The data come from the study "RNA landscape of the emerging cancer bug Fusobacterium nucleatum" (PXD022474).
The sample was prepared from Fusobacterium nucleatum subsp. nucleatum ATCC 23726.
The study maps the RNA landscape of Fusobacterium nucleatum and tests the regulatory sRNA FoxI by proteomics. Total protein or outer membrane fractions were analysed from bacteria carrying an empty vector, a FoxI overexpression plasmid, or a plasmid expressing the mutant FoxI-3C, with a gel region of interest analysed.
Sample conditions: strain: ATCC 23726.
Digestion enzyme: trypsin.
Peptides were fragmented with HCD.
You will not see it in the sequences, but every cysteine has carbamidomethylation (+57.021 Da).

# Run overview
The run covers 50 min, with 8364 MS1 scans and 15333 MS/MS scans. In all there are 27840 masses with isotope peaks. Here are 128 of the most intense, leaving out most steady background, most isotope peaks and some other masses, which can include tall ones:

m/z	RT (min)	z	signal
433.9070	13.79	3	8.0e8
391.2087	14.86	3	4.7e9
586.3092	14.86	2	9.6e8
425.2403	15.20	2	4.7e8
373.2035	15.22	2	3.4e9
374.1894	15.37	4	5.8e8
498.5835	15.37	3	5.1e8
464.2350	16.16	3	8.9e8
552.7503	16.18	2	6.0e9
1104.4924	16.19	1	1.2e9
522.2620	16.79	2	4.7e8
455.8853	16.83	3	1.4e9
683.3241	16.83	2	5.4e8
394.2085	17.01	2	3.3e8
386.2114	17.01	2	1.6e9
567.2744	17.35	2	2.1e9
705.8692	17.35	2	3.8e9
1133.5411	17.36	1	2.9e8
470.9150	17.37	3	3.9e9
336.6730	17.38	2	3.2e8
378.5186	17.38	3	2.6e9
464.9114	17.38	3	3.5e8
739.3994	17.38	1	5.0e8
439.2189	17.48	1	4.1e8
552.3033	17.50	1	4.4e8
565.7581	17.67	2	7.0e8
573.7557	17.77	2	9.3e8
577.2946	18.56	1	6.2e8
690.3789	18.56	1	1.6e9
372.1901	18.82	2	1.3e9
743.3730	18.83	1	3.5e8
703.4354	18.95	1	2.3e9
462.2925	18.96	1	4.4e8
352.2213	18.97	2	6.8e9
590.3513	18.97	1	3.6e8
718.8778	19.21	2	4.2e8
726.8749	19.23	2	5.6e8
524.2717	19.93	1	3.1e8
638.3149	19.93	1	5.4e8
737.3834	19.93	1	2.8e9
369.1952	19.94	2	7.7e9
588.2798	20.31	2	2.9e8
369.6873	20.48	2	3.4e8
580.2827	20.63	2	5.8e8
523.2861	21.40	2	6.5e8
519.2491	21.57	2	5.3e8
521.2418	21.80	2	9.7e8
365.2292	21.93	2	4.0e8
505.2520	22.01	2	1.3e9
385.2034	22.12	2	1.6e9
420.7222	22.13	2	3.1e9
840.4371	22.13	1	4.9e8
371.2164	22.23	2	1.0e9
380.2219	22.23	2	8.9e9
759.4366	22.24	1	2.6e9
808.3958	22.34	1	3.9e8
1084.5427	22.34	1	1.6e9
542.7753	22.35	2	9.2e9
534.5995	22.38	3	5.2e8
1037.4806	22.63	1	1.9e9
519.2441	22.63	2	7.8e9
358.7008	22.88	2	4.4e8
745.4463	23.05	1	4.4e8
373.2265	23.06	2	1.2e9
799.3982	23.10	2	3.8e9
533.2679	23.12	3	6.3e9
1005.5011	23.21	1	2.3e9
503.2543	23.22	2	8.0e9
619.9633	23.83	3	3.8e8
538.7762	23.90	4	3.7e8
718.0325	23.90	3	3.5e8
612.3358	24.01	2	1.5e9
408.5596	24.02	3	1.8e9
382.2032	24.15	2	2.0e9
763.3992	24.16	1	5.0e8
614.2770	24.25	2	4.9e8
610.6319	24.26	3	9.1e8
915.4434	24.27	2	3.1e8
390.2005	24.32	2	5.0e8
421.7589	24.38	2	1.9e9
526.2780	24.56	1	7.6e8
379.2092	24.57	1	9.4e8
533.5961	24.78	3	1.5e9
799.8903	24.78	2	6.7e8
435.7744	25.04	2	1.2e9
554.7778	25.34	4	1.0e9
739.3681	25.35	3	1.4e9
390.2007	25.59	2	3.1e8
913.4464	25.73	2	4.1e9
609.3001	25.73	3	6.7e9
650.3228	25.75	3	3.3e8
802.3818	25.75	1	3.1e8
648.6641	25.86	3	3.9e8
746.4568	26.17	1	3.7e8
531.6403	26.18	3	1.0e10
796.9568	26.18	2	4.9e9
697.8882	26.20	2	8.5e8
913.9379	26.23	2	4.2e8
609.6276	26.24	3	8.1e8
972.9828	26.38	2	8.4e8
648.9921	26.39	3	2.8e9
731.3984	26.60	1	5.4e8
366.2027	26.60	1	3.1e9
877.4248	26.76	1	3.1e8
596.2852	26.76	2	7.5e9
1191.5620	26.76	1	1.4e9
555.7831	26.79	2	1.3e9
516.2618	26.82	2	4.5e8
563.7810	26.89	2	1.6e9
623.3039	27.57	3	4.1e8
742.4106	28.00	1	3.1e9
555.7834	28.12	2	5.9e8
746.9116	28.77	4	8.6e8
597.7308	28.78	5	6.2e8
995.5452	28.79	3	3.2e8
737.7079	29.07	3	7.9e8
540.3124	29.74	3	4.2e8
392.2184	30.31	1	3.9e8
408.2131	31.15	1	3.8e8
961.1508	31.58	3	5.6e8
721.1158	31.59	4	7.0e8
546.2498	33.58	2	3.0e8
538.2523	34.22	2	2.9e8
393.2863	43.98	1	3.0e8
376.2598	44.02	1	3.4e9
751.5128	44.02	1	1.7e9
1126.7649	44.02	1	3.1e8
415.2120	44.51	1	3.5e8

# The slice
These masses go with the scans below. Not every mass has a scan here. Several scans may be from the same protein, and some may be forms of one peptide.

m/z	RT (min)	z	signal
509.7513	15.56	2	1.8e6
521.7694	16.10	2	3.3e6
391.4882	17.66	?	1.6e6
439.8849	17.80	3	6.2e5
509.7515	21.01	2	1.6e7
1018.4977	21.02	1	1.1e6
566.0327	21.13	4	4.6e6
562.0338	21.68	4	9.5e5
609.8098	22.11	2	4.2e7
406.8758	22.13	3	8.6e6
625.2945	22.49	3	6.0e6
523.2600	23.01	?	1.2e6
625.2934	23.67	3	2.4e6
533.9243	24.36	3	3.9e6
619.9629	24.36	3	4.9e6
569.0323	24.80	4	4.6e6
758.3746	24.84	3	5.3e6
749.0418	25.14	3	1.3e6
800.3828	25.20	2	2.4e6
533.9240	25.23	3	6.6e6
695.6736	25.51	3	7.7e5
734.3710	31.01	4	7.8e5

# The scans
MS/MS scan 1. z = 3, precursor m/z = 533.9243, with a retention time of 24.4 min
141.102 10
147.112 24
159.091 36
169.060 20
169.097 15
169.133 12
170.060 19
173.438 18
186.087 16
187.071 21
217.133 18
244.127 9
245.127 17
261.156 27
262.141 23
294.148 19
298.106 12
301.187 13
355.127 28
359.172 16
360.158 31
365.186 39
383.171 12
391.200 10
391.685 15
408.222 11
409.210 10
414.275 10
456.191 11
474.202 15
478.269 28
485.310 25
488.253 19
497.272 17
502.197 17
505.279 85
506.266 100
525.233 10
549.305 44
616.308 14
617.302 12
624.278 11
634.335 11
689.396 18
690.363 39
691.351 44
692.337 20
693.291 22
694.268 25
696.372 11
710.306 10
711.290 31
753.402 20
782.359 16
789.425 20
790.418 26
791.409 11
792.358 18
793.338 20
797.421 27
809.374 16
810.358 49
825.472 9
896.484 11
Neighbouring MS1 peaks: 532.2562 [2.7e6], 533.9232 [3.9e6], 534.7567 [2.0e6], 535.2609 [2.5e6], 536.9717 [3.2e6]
Peak annotations: 147.112 [y1 +K], 262.141 [y2 +S(+27.99)], 409.210 [y3 +F], 506.266 [y4 +P], 634.335 [y5 +Q], 691.351 [y6 +G], 790.418 [y7 +V], 711.290 [b7], 810.358 [b8 +V], 244.127 [y2-H2O], 391.200 [y3-H2O], 488.253 [y4-H2O], 245.127 [y4-NH3^2], 616.308 [y5-H2O], 617.302 [y5-NH3], 693.291 [b7-H2O], 792.358 [b8-H2O], 782.359 [a8], 360.158 [internal-PFS(+27.99)], 159.091 [immonium W]
Peptide candidates:
- WAGHDSGVVGQPFS(+27.99)K 90%

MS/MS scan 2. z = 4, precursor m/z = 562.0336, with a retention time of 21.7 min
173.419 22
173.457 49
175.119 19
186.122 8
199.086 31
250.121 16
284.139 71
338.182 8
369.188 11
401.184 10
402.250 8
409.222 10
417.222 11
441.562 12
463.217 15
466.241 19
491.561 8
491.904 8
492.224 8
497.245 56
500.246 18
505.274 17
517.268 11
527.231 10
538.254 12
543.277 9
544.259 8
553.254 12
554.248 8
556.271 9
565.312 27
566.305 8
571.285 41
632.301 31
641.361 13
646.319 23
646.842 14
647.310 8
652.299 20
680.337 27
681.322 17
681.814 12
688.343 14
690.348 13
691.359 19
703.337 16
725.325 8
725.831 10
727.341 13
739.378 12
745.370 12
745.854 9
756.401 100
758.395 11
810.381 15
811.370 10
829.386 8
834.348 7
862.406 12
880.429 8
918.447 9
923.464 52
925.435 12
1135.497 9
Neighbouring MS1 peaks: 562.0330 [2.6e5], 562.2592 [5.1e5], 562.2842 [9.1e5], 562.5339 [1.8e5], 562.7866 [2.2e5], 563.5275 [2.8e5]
Peak annotations: 175.119 [y1 +R], 338.182 [y2 +Y], 466.241 [y3 +Q], 565.312 [y4 +V], 680.337 [y5 +D], 923.464 [y8 +GSV], 401.184 [b3 +DRE], 500.246 [b4 +V], 441.562 [b11^3], 690.348 [b12^2 +G], 681.322 [b6-NH3]
Peptide candidates:
- DREVTPAWRPNGSVDVQYR 99%

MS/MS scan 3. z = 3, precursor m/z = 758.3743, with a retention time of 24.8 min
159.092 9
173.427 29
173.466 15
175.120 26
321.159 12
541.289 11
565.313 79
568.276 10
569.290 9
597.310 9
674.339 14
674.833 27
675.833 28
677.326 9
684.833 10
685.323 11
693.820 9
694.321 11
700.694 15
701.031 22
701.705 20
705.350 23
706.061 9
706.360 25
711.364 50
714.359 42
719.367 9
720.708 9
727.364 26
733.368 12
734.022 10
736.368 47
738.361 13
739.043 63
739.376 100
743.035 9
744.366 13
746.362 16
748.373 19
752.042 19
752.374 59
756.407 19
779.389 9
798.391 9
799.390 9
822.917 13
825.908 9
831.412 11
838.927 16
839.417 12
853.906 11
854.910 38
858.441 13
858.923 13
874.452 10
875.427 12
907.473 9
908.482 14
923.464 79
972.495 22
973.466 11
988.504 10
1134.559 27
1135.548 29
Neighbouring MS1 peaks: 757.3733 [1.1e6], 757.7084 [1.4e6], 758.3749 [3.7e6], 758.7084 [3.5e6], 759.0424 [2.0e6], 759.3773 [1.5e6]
Peak annotations: none made
Peptide candidates: unassigned

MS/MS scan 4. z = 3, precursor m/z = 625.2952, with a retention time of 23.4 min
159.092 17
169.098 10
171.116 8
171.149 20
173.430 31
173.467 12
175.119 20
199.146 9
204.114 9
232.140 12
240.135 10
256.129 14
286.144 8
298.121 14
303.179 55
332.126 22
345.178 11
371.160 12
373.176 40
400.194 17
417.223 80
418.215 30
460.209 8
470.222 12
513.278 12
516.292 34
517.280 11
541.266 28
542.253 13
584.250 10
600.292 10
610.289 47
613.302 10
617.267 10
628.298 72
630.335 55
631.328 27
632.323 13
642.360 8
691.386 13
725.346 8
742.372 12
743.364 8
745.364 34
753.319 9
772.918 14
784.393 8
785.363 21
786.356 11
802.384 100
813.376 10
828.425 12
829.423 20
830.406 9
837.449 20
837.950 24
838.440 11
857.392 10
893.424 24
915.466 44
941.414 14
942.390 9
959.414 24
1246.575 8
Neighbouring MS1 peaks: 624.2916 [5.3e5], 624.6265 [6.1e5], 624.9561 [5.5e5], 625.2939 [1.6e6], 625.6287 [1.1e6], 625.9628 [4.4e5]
Peak annotations: none made
Peptide candidates: unassigned

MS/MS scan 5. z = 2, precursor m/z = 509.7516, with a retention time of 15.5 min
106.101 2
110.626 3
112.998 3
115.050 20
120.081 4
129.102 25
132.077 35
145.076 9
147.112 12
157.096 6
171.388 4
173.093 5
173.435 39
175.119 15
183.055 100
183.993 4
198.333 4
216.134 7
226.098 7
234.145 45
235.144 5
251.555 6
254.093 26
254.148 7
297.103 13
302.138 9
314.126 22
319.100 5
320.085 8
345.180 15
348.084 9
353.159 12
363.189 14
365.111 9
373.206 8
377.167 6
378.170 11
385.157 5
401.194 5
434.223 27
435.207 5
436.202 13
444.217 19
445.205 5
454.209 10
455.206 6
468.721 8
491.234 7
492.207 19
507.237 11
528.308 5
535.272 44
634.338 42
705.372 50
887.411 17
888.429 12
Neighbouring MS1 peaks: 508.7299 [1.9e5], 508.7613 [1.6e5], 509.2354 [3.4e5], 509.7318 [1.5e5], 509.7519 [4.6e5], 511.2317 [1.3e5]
Peak annotations: 147.112 [y1 +K], 234.145 [y2 +S], 363.189 [y3 +E], 434.223 [y4 +A], 129.102 [y1-H2O], 216.134 [y2-H2O], 345.180 [y3-H2O], 887.411 [y8-NH3], 444.217 [y8-NH3^2], 454.209 [b4-NH3]
Peptide candidates:
- NWAVNAESK 95%

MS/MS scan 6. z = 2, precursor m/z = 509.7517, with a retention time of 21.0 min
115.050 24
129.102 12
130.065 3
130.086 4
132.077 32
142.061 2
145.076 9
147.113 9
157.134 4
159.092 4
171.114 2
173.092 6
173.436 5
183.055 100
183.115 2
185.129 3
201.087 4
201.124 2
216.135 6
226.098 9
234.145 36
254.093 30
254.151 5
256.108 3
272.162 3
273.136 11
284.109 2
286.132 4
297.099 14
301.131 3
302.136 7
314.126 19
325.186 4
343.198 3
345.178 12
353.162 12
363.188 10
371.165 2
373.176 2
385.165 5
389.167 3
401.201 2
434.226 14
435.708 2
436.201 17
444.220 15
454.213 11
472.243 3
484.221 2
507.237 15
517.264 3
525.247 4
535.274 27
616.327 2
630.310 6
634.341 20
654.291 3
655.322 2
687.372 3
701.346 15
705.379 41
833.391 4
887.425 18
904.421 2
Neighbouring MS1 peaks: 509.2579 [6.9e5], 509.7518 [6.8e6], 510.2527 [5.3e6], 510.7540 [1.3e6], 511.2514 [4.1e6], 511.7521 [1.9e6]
The same precursor as scan 5, but 5 min later. The peaks in common include that scan's y1, y2, y3 and y4.
Peak annotations: 147.113 [y1 +K], 234.145 [y2 +S], 363.188 [y3 +E], 434.226 [y4 +A], 301.131 [b2 +NW], 129.102 [y1-H2O], 130.086 [y1-NH3], 216.135 [y2-H2O], 345.178 [y3-H2O], 630.310 [y6-NH3], 701.346 [y7-NH3], 887.425 [y8-NH3], 444.220 [y8-NH3^2], 454.213 [b4-NH3], 273.136 [a2], 159.092 [immonium W]
Peptide candidates:
- NWAVNAESK 99%

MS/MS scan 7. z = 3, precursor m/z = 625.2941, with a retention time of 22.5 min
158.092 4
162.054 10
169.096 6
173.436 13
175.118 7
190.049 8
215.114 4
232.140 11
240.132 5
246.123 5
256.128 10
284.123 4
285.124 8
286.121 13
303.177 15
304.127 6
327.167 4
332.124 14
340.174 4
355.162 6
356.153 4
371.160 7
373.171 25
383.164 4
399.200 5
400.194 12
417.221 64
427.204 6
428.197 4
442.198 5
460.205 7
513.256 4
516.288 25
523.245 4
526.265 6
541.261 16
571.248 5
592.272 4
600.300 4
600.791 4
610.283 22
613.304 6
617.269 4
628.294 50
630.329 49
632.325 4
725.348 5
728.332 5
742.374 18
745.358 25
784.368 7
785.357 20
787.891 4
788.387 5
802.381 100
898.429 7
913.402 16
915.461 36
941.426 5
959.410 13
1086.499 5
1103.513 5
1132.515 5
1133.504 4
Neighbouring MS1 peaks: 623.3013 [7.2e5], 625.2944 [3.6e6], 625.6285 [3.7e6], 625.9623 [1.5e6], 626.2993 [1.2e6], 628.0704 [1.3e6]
Peak annotations: none made
Peptide candidates: not identified

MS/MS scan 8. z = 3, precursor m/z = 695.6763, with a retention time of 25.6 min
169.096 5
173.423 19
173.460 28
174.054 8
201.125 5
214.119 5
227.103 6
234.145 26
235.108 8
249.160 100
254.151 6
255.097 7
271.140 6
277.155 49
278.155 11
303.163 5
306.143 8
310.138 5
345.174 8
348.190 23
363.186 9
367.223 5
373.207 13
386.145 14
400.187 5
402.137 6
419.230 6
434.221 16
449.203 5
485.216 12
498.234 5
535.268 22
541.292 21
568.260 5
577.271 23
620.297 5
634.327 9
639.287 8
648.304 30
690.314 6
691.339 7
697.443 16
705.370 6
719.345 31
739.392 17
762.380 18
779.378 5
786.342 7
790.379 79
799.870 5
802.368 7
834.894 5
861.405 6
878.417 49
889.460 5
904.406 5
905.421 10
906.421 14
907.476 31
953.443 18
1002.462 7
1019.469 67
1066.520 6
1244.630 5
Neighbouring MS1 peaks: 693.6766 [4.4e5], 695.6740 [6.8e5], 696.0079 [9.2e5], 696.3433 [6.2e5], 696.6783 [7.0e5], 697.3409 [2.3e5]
Compared with scan 6, the neutral mass is about 1066.52 Da heavier. Recurring here: scan 6's y2, y3 and y4.
Peak annotations: 234.145 [y2 +SK], 363.186 [y3 +E], 434.221 [y4 +A], 648.304 [y6 +VN(+0.98)], 719.345 [y7 +A], 905.421 [y8 +W], 1019.469 [y9 +N], 277.155 [b2 +LY], 348.190 [b3 +A], 419.230 [b4 +A], 1066.520 [b10], 345.174 [y3-H2O], 1002.462 [y9-NH3], 249.160 [a2], 214.119 [internal-AAA], 271.140 [internal-AAAG], 306.143 [internal-YAA]
Peptide candidates:
- LYAAAGAEYRNWAVN(+0.98)AESK 95%

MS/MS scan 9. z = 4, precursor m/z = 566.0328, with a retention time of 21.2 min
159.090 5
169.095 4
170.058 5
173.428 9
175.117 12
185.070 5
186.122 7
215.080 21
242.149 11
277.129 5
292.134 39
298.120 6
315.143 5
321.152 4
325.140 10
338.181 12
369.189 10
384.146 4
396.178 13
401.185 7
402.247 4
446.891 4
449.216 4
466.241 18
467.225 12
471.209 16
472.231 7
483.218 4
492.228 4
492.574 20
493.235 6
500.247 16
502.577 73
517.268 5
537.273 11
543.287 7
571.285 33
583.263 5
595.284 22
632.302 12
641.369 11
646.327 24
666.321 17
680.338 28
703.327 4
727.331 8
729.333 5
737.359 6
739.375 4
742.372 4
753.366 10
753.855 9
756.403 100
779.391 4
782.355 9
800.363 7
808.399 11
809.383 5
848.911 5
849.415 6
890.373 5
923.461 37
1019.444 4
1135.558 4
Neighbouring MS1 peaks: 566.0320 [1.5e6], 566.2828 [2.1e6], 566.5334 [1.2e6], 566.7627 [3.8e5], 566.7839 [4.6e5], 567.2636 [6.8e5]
Against scan 2, this peptide measures about 16.00 Da heavier. The peaks in common include that scan's b3, b4, y1, y2, y3, y5 and y8. Shifted by that mass, divided by the ion's charge: that scan's b11^3 to 446.891.
Peak annotations: 175.117 [y1 +R], 338.181 [y2 +Y], 466.241 [y3 +Q], 680.338 [y5 +DV], 923.461 [y8 +GSV], 537.273 [y18^4], 401.185 [b3 +DRE], 500.247 [b4 +V], 446.891 [b11^3], 848.911 [b15^2], 321.152 [y2-NH3], 449.216 [y3-NH3], 849.415 [y7-NH3], 384.146 [b3-NH3], 483.218 [b4-NH3], 159.090 [immonium W]
Peptide candidates:
- DREVTPAW(+15.99)RPNGSVDVQYR 60%
- DREVTP(+15.99)AWRPNGSVDVQYR 5%
- DREVTPAWRP(+15.99)NGSVDVQYR 5%

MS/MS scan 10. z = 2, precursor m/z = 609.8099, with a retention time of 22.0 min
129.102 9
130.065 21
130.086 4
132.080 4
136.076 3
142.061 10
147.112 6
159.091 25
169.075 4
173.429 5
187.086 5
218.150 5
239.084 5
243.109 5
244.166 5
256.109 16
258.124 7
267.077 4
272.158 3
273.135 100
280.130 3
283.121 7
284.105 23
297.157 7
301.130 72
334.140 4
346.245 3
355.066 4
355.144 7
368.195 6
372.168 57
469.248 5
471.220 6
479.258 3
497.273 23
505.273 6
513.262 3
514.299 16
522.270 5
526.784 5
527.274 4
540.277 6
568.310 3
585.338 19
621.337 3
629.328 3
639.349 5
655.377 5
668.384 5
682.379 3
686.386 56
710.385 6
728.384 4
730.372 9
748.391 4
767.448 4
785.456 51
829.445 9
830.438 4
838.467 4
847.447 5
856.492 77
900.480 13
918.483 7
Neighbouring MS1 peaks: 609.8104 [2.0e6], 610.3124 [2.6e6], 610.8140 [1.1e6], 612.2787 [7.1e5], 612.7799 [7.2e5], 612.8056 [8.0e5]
Peak annotations: 147.112 [y1 +K], 218.150 [y2 +A], 346.245 [y3 +K], 748.391 [y7], 847.447 [y8 +V], 918.483 [y9 +A], 301.130 [b2 +NW], 372.168 [b3 +A], 129.102 [y1-H2O], 130.086 [y1-NH3], 730.372 [y7-H2O], 829.445 [y8-H2O], 830.438 [y8-NH3], 900.480 [y9-H2O], 283.121 [b2-H2O], 284.105 [b2-NH3], 355.144 [b3-NH3], 273.135 [a2], 258.124 [internal-WA], 159.091 [immonium W]
Peptide candidates:
- NWAVN(+0.98)AESKAK 95%

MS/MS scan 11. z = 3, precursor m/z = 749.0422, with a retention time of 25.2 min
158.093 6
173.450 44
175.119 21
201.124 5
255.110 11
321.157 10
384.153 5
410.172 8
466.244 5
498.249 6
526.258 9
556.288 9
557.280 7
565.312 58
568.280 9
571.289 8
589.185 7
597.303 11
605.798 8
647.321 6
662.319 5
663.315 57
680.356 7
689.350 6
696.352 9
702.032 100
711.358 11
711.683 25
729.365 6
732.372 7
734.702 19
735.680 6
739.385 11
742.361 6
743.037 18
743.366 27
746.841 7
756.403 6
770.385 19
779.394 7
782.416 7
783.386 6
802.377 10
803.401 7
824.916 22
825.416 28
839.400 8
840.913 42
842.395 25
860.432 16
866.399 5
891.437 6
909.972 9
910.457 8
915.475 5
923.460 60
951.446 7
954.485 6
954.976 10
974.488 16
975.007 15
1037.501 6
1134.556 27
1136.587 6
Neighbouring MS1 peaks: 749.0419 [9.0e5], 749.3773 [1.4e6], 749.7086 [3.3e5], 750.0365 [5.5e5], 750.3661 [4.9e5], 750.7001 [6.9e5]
The same neutral mass as scan 2, at another charge, but 3 min later. The peaks in common include scan 2's y1, y3, y4 and y8.
Peak annotations: 175.119 [y1 +R], 466.244 [y3 +QY], 565.312 [y4 +V], 779.394 [y6 +VD], 923.460 [y8 +GS], 1037.501 [y9 +N], 1134.556 [y10 +P], 556.288 [b9^2], 783.386 [b14^2], 840.913 [b15^2 +D], 954.485 [b17^2 +VQ], 158.093 [y1-NH3], 321.157 [y2-NH3], 662.319 [y5-H2O], 663.315 [y5-NH3], 255.110 [b2-NH3], 384.153 [b3-NH3], 743.037 [precursor-H2O^3], 743.366 [precursor-NH3^3]
Peptide candidates:
- DREVTPAWRPNGSVDVQYR 98%

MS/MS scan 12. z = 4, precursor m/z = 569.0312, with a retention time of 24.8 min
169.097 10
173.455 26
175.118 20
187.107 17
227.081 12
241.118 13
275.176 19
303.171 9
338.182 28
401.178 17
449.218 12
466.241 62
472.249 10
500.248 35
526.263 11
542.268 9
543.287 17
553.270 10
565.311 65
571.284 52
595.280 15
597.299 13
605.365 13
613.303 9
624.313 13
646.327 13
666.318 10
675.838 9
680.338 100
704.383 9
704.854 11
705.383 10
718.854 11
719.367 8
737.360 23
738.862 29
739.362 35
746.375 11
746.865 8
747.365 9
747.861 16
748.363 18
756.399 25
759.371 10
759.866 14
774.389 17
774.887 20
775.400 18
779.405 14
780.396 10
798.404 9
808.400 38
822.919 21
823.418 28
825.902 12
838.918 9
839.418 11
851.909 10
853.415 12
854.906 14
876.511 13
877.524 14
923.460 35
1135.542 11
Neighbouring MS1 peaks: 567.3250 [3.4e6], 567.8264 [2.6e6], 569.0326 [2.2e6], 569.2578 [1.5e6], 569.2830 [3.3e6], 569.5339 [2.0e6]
Relative to scan 2, this peptide measures about 27.99 Da heavier. Recurring here: that scan's b3, b4, y1, y2, y3, y4, y5 and y8.
Peak annotations: 175.118 [y1 +R], 338.182 [y2 +Y], 466.241 [y3 +Q], 565.311 [y4 +V], 680.338 [y5 +D], 779.405 [y6 +V], 923.460 [y8 +GS], 774.389 [y13^2], 822.919 [y14^2 +P], 401.178 [b3 +DRE], 500.248 [b4 +V], 675.838 [b11^2], 747.861 [b13^2 +GS], 854.906 [b15^2 +VD], 449.218 [y3-NH3], 472.249 [a4], 169.097 [internal-PA], 187.107 [internal-SV], 748.363 [b13^2 13C], 774.887 [y13^2 13C], 823.418 [y14^2 13C]
Peptide candidates:
- DREVT(+27.99)PAWRPNGSVDVQYR 90%

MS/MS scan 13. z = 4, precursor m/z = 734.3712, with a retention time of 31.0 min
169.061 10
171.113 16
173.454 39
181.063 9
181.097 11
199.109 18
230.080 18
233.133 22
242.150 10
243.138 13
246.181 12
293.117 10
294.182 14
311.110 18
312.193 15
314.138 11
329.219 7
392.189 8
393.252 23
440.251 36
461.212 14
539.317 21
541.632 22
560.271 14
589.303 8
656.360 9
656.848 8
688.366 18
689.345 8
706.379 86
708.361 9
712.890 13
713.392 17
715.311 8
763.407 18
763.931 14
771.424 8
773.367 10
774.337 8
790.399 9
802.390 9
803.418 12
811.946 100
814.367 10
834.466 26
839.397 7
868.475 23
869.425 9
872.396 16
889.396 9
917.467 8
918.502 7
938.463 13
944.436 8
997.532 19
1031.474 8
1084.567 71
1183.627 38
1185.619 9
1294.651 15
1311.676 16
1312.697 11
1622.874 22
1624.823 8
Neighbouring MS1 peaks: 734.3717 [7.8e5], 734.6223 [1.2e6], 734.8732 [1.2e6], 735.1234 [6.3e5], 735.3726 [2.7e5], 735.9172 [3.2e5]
Peak annotations: 246.181 [y2 +VK], 393.252 [y3 +F], 706.379 [y6 +PTD], 834.466 [y7 +K], 997.532 [y8 +Y], 688.366 [y6-H2O], 689.345 [y6-NH3], 712.890 [y12-H2O^2], 763.407 [y13-H2O^2], 1622.874 [y14-H2O], 811.946 [y14-H2O^2], 868.475 [y15-H2O^2], 1031.474 [b8-H2O], 294.182 [internal-LPT-H2O], 312.193 [internal-LPT], 560.271 [internal-PTDFV], 713.392 [y12-H2O^2 13C]
Peptide candidates:
- DHNKYEVYMLPTFQVAYKPTDFVK at M+1 60%

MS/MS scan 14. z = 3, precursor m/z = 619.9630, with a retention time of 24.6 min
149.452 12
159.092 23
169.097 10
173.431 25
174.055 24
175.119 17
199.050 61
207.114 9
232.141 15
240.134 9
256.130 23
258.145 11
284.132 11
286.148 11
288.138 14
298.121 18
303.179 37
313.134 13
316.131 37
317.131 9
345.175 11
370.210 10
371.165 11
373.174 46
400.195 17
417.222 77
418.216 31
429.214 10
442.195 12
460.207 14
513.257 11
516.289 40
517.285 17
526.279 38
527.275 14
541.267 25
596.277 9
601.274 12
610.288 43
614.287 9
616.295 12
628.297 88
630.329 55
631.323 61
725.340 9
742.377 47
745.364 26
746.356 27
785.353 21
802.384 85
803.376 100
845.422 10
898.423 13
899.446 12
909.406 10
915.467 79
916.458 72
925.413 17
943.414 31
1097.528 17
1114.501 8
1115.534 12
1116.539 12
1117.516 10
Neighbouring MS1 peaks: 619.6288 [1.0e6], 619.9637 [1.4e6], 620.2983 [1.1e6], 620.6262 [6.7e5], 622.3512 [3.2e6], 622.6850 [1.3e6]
Peak annotations: none made
Peptide candidates: no peptide assigned

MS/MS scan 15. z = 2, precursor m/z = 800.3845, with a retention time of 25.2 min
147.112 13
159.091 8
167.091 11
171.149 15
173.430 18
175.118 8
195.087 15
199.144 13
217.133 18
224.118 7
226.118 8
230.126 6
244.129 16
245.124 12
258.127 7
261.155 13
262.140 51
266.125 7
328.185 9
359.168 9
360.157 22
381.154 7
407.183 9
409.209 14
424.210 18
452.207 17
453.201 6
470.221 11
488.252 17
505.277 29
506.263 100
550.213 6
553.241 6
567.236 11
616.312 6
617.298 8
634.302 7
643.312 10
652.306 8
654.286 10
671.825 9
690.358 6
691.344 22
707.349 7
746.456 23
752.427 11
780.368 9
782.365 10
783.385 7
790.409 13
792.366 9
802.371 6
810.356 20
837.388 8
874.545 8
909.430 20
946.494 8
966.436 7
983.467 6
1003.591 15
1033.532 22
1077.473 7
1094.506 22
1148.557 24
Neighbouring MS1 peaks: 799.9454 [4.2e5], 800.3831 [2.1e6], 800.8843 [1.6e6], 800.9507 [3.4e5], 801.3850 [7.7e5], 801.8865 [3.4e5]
Same neutral mass as scan 1, in a different charge state. The peaks in common include scan 1's b8, y1, y2, y3, y4, y6 and y7.
Peak annotations: 147.112 [y1 +K], 262.140 [y2 +S(+27.99)], 409.209 [y3 +F], 506.263 [y4 +P], 691.344 [y6 +GQ], 790.409 [y7 +V], 946.494 [y9 +GV], 1033.532 [y10 +S], 1148.557 [y11 +D], 643.312 [y12^2 +H], 671.825 [y13^2 +G], 707.349 [y14^2 +A], 258.127 [b2 +WA], 452.207 [b4 +GH], 567.236 [b5 +D], 810.356 [b8 +SGV], 909.430 [b9 +V], 966.436 [b10 +G], 1094.506 [b11 +Q], 244.129 [y2-H2O], 488.252 [y4-H2O], 616.312 [y5-H2O], 617.298 [y5-NH3], 634.302 [y12-H2O^2], 1077.473 [b11-NH3], 230.126 [a2], 424.210 [a4], 782.365 [a8], 167.091 [internal-GH-CO], 171.149 [internal-VV-CO], 195.087 [internal-GH], 199.144 [internal-VV], 226.118 [internal-QP], 266.125 [internal-AGH], 360.157 [internal-PFS(+27.99)], 381.154 [internal-AGHD], 159.091 [immonium W]
Peptide candidates:
- WAGHDSGVVGQPFS(+27.99)K 90%

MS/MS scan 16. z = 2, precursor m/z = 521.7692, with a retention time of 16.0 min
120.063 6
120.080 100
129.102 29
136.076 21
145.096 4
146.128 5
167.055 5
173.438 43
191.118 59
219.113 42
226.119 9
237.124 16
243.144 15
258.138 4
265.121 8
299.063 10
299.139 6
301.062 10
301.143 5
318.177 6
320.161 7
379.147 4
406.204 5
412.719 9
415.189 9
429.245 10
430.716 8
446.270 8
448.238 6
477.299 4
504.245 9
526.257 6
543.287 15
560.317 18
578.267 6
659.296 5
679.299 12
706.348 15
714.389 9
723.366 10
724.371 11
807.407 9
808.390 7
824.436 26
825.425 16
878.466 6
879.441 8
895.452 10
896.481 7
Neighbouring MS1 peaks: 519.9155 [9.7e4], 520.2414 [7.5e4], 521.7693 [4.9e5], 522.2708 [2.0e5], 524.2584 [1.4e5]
Peak annotations: 318.177 [y3 +GNK], 446.270 [y4 +K], 560.317 [y5 +N], 723.366 [y6 +Y], 824.436 [y7 +T], 412.719 [y7^2], 895.452 [y8 +A], 448.238 [y8^2], 219.113 [b2 +FA], 320.161 [b3 +T], 129.102 [y1-H2O], 243.144 [y2-H2O], 429.245 [y4-NH3], 543.287 [y5-NH3], 706.348 [y6-NH3], 807.407 [y7-NH3], 191.118 [a2], 237.124 [internal-TY-CO], 265.121 [internal-TY], 120.080 [immonium F], 136.076 [immonium Y]
Peptide candidates:
- FATYNKGNK 99%

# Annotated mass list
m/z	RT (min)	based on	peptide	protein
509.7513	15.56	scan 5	NWAVNAESK	a variant or close relative of Major outer membrane protein (D5RCR8)
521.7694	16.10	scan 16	FATYNKGNK	a variant or close relative of Major outer membrane protein (D5RCR8)
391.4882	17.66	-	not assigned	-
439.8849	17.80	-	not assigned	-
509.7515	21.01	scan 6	NWAVNAESK	a variant or close relative of Major outer membrane protein (D5RCR8)
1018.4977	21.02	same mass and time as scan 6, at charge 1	NWAVNAESK	a variant or close relative of Major outer membrane protein (D5RCR8)
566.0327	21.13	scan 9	DREVTPAW(+15.99)RPNGSVDVQYR (uncertain)	a variant or close relative of Major outer membrane protein (D5RCR8), if the peptide is right
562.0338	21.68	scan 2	DREVTPAWRPNGSVDVQYR	a variant or close relative of Major outer membrane protein (D5RCR8)
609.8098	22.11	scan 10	NWAVN(+0.98)AESKAK	a variant or close relative of Major outer membrane protein (D5RCR8)
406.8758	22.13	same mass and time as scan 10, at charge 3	NWAVN(+0.98)AESKAK	a variant or close relative of Major outer membrane protein (D5RCR8)
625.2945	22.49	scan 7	not assigned	-
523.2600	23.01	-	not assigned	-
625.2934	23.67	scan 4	not assigned	-
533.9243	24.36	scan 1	WAGHDSGVVGQPFS(+27.99)K	a variant or close relative of Major outer membrane protein (D5RCR8)
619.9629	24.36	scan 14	not assigned	-
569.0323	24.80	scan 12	DREVT(+27.99)PAWRPNGSVDVQYR	a variant or close relative of Major outer membrane protein (D5RCR8)
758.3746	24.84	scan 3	not assigned	-
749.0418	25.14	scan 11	DREVTPAWRPNGSVDVQYR	a variant or close relative of Major outer membrane protein (D5RCR8)
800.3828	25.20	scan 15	WAGHDSGVVGQPFS(+27.99)K	a variant or close relative of Major outer membrane protein (D5RCR8)
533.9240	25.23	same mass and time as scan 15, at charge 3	WAGHDSGVVGQPFS(+27.99)K	a variant or close relative of Major outer membrane protein (D5RCR8)
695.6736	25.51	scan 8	LYAAAGAEYRNWAVN(+0.98)AESK	a variant or close relative of Major outer membrane protein (D5RCR8)
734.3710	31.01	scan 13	DHNKYEVYMLPTFQVAYKPTDFVK at M+1 (uncertain)	a variant or close relative of Major outer membrane protein (D5RCR8), if the peptide is right

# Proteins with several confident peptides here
- Scans 1, 2, 5, 6, 8, 10, 11, 12, 15 and 16: 6 peptides of Major outer membrane protein (HMPREF0397_1003, D5RCR8) or of its close relatives. Scans 9 and 13 may belong here too.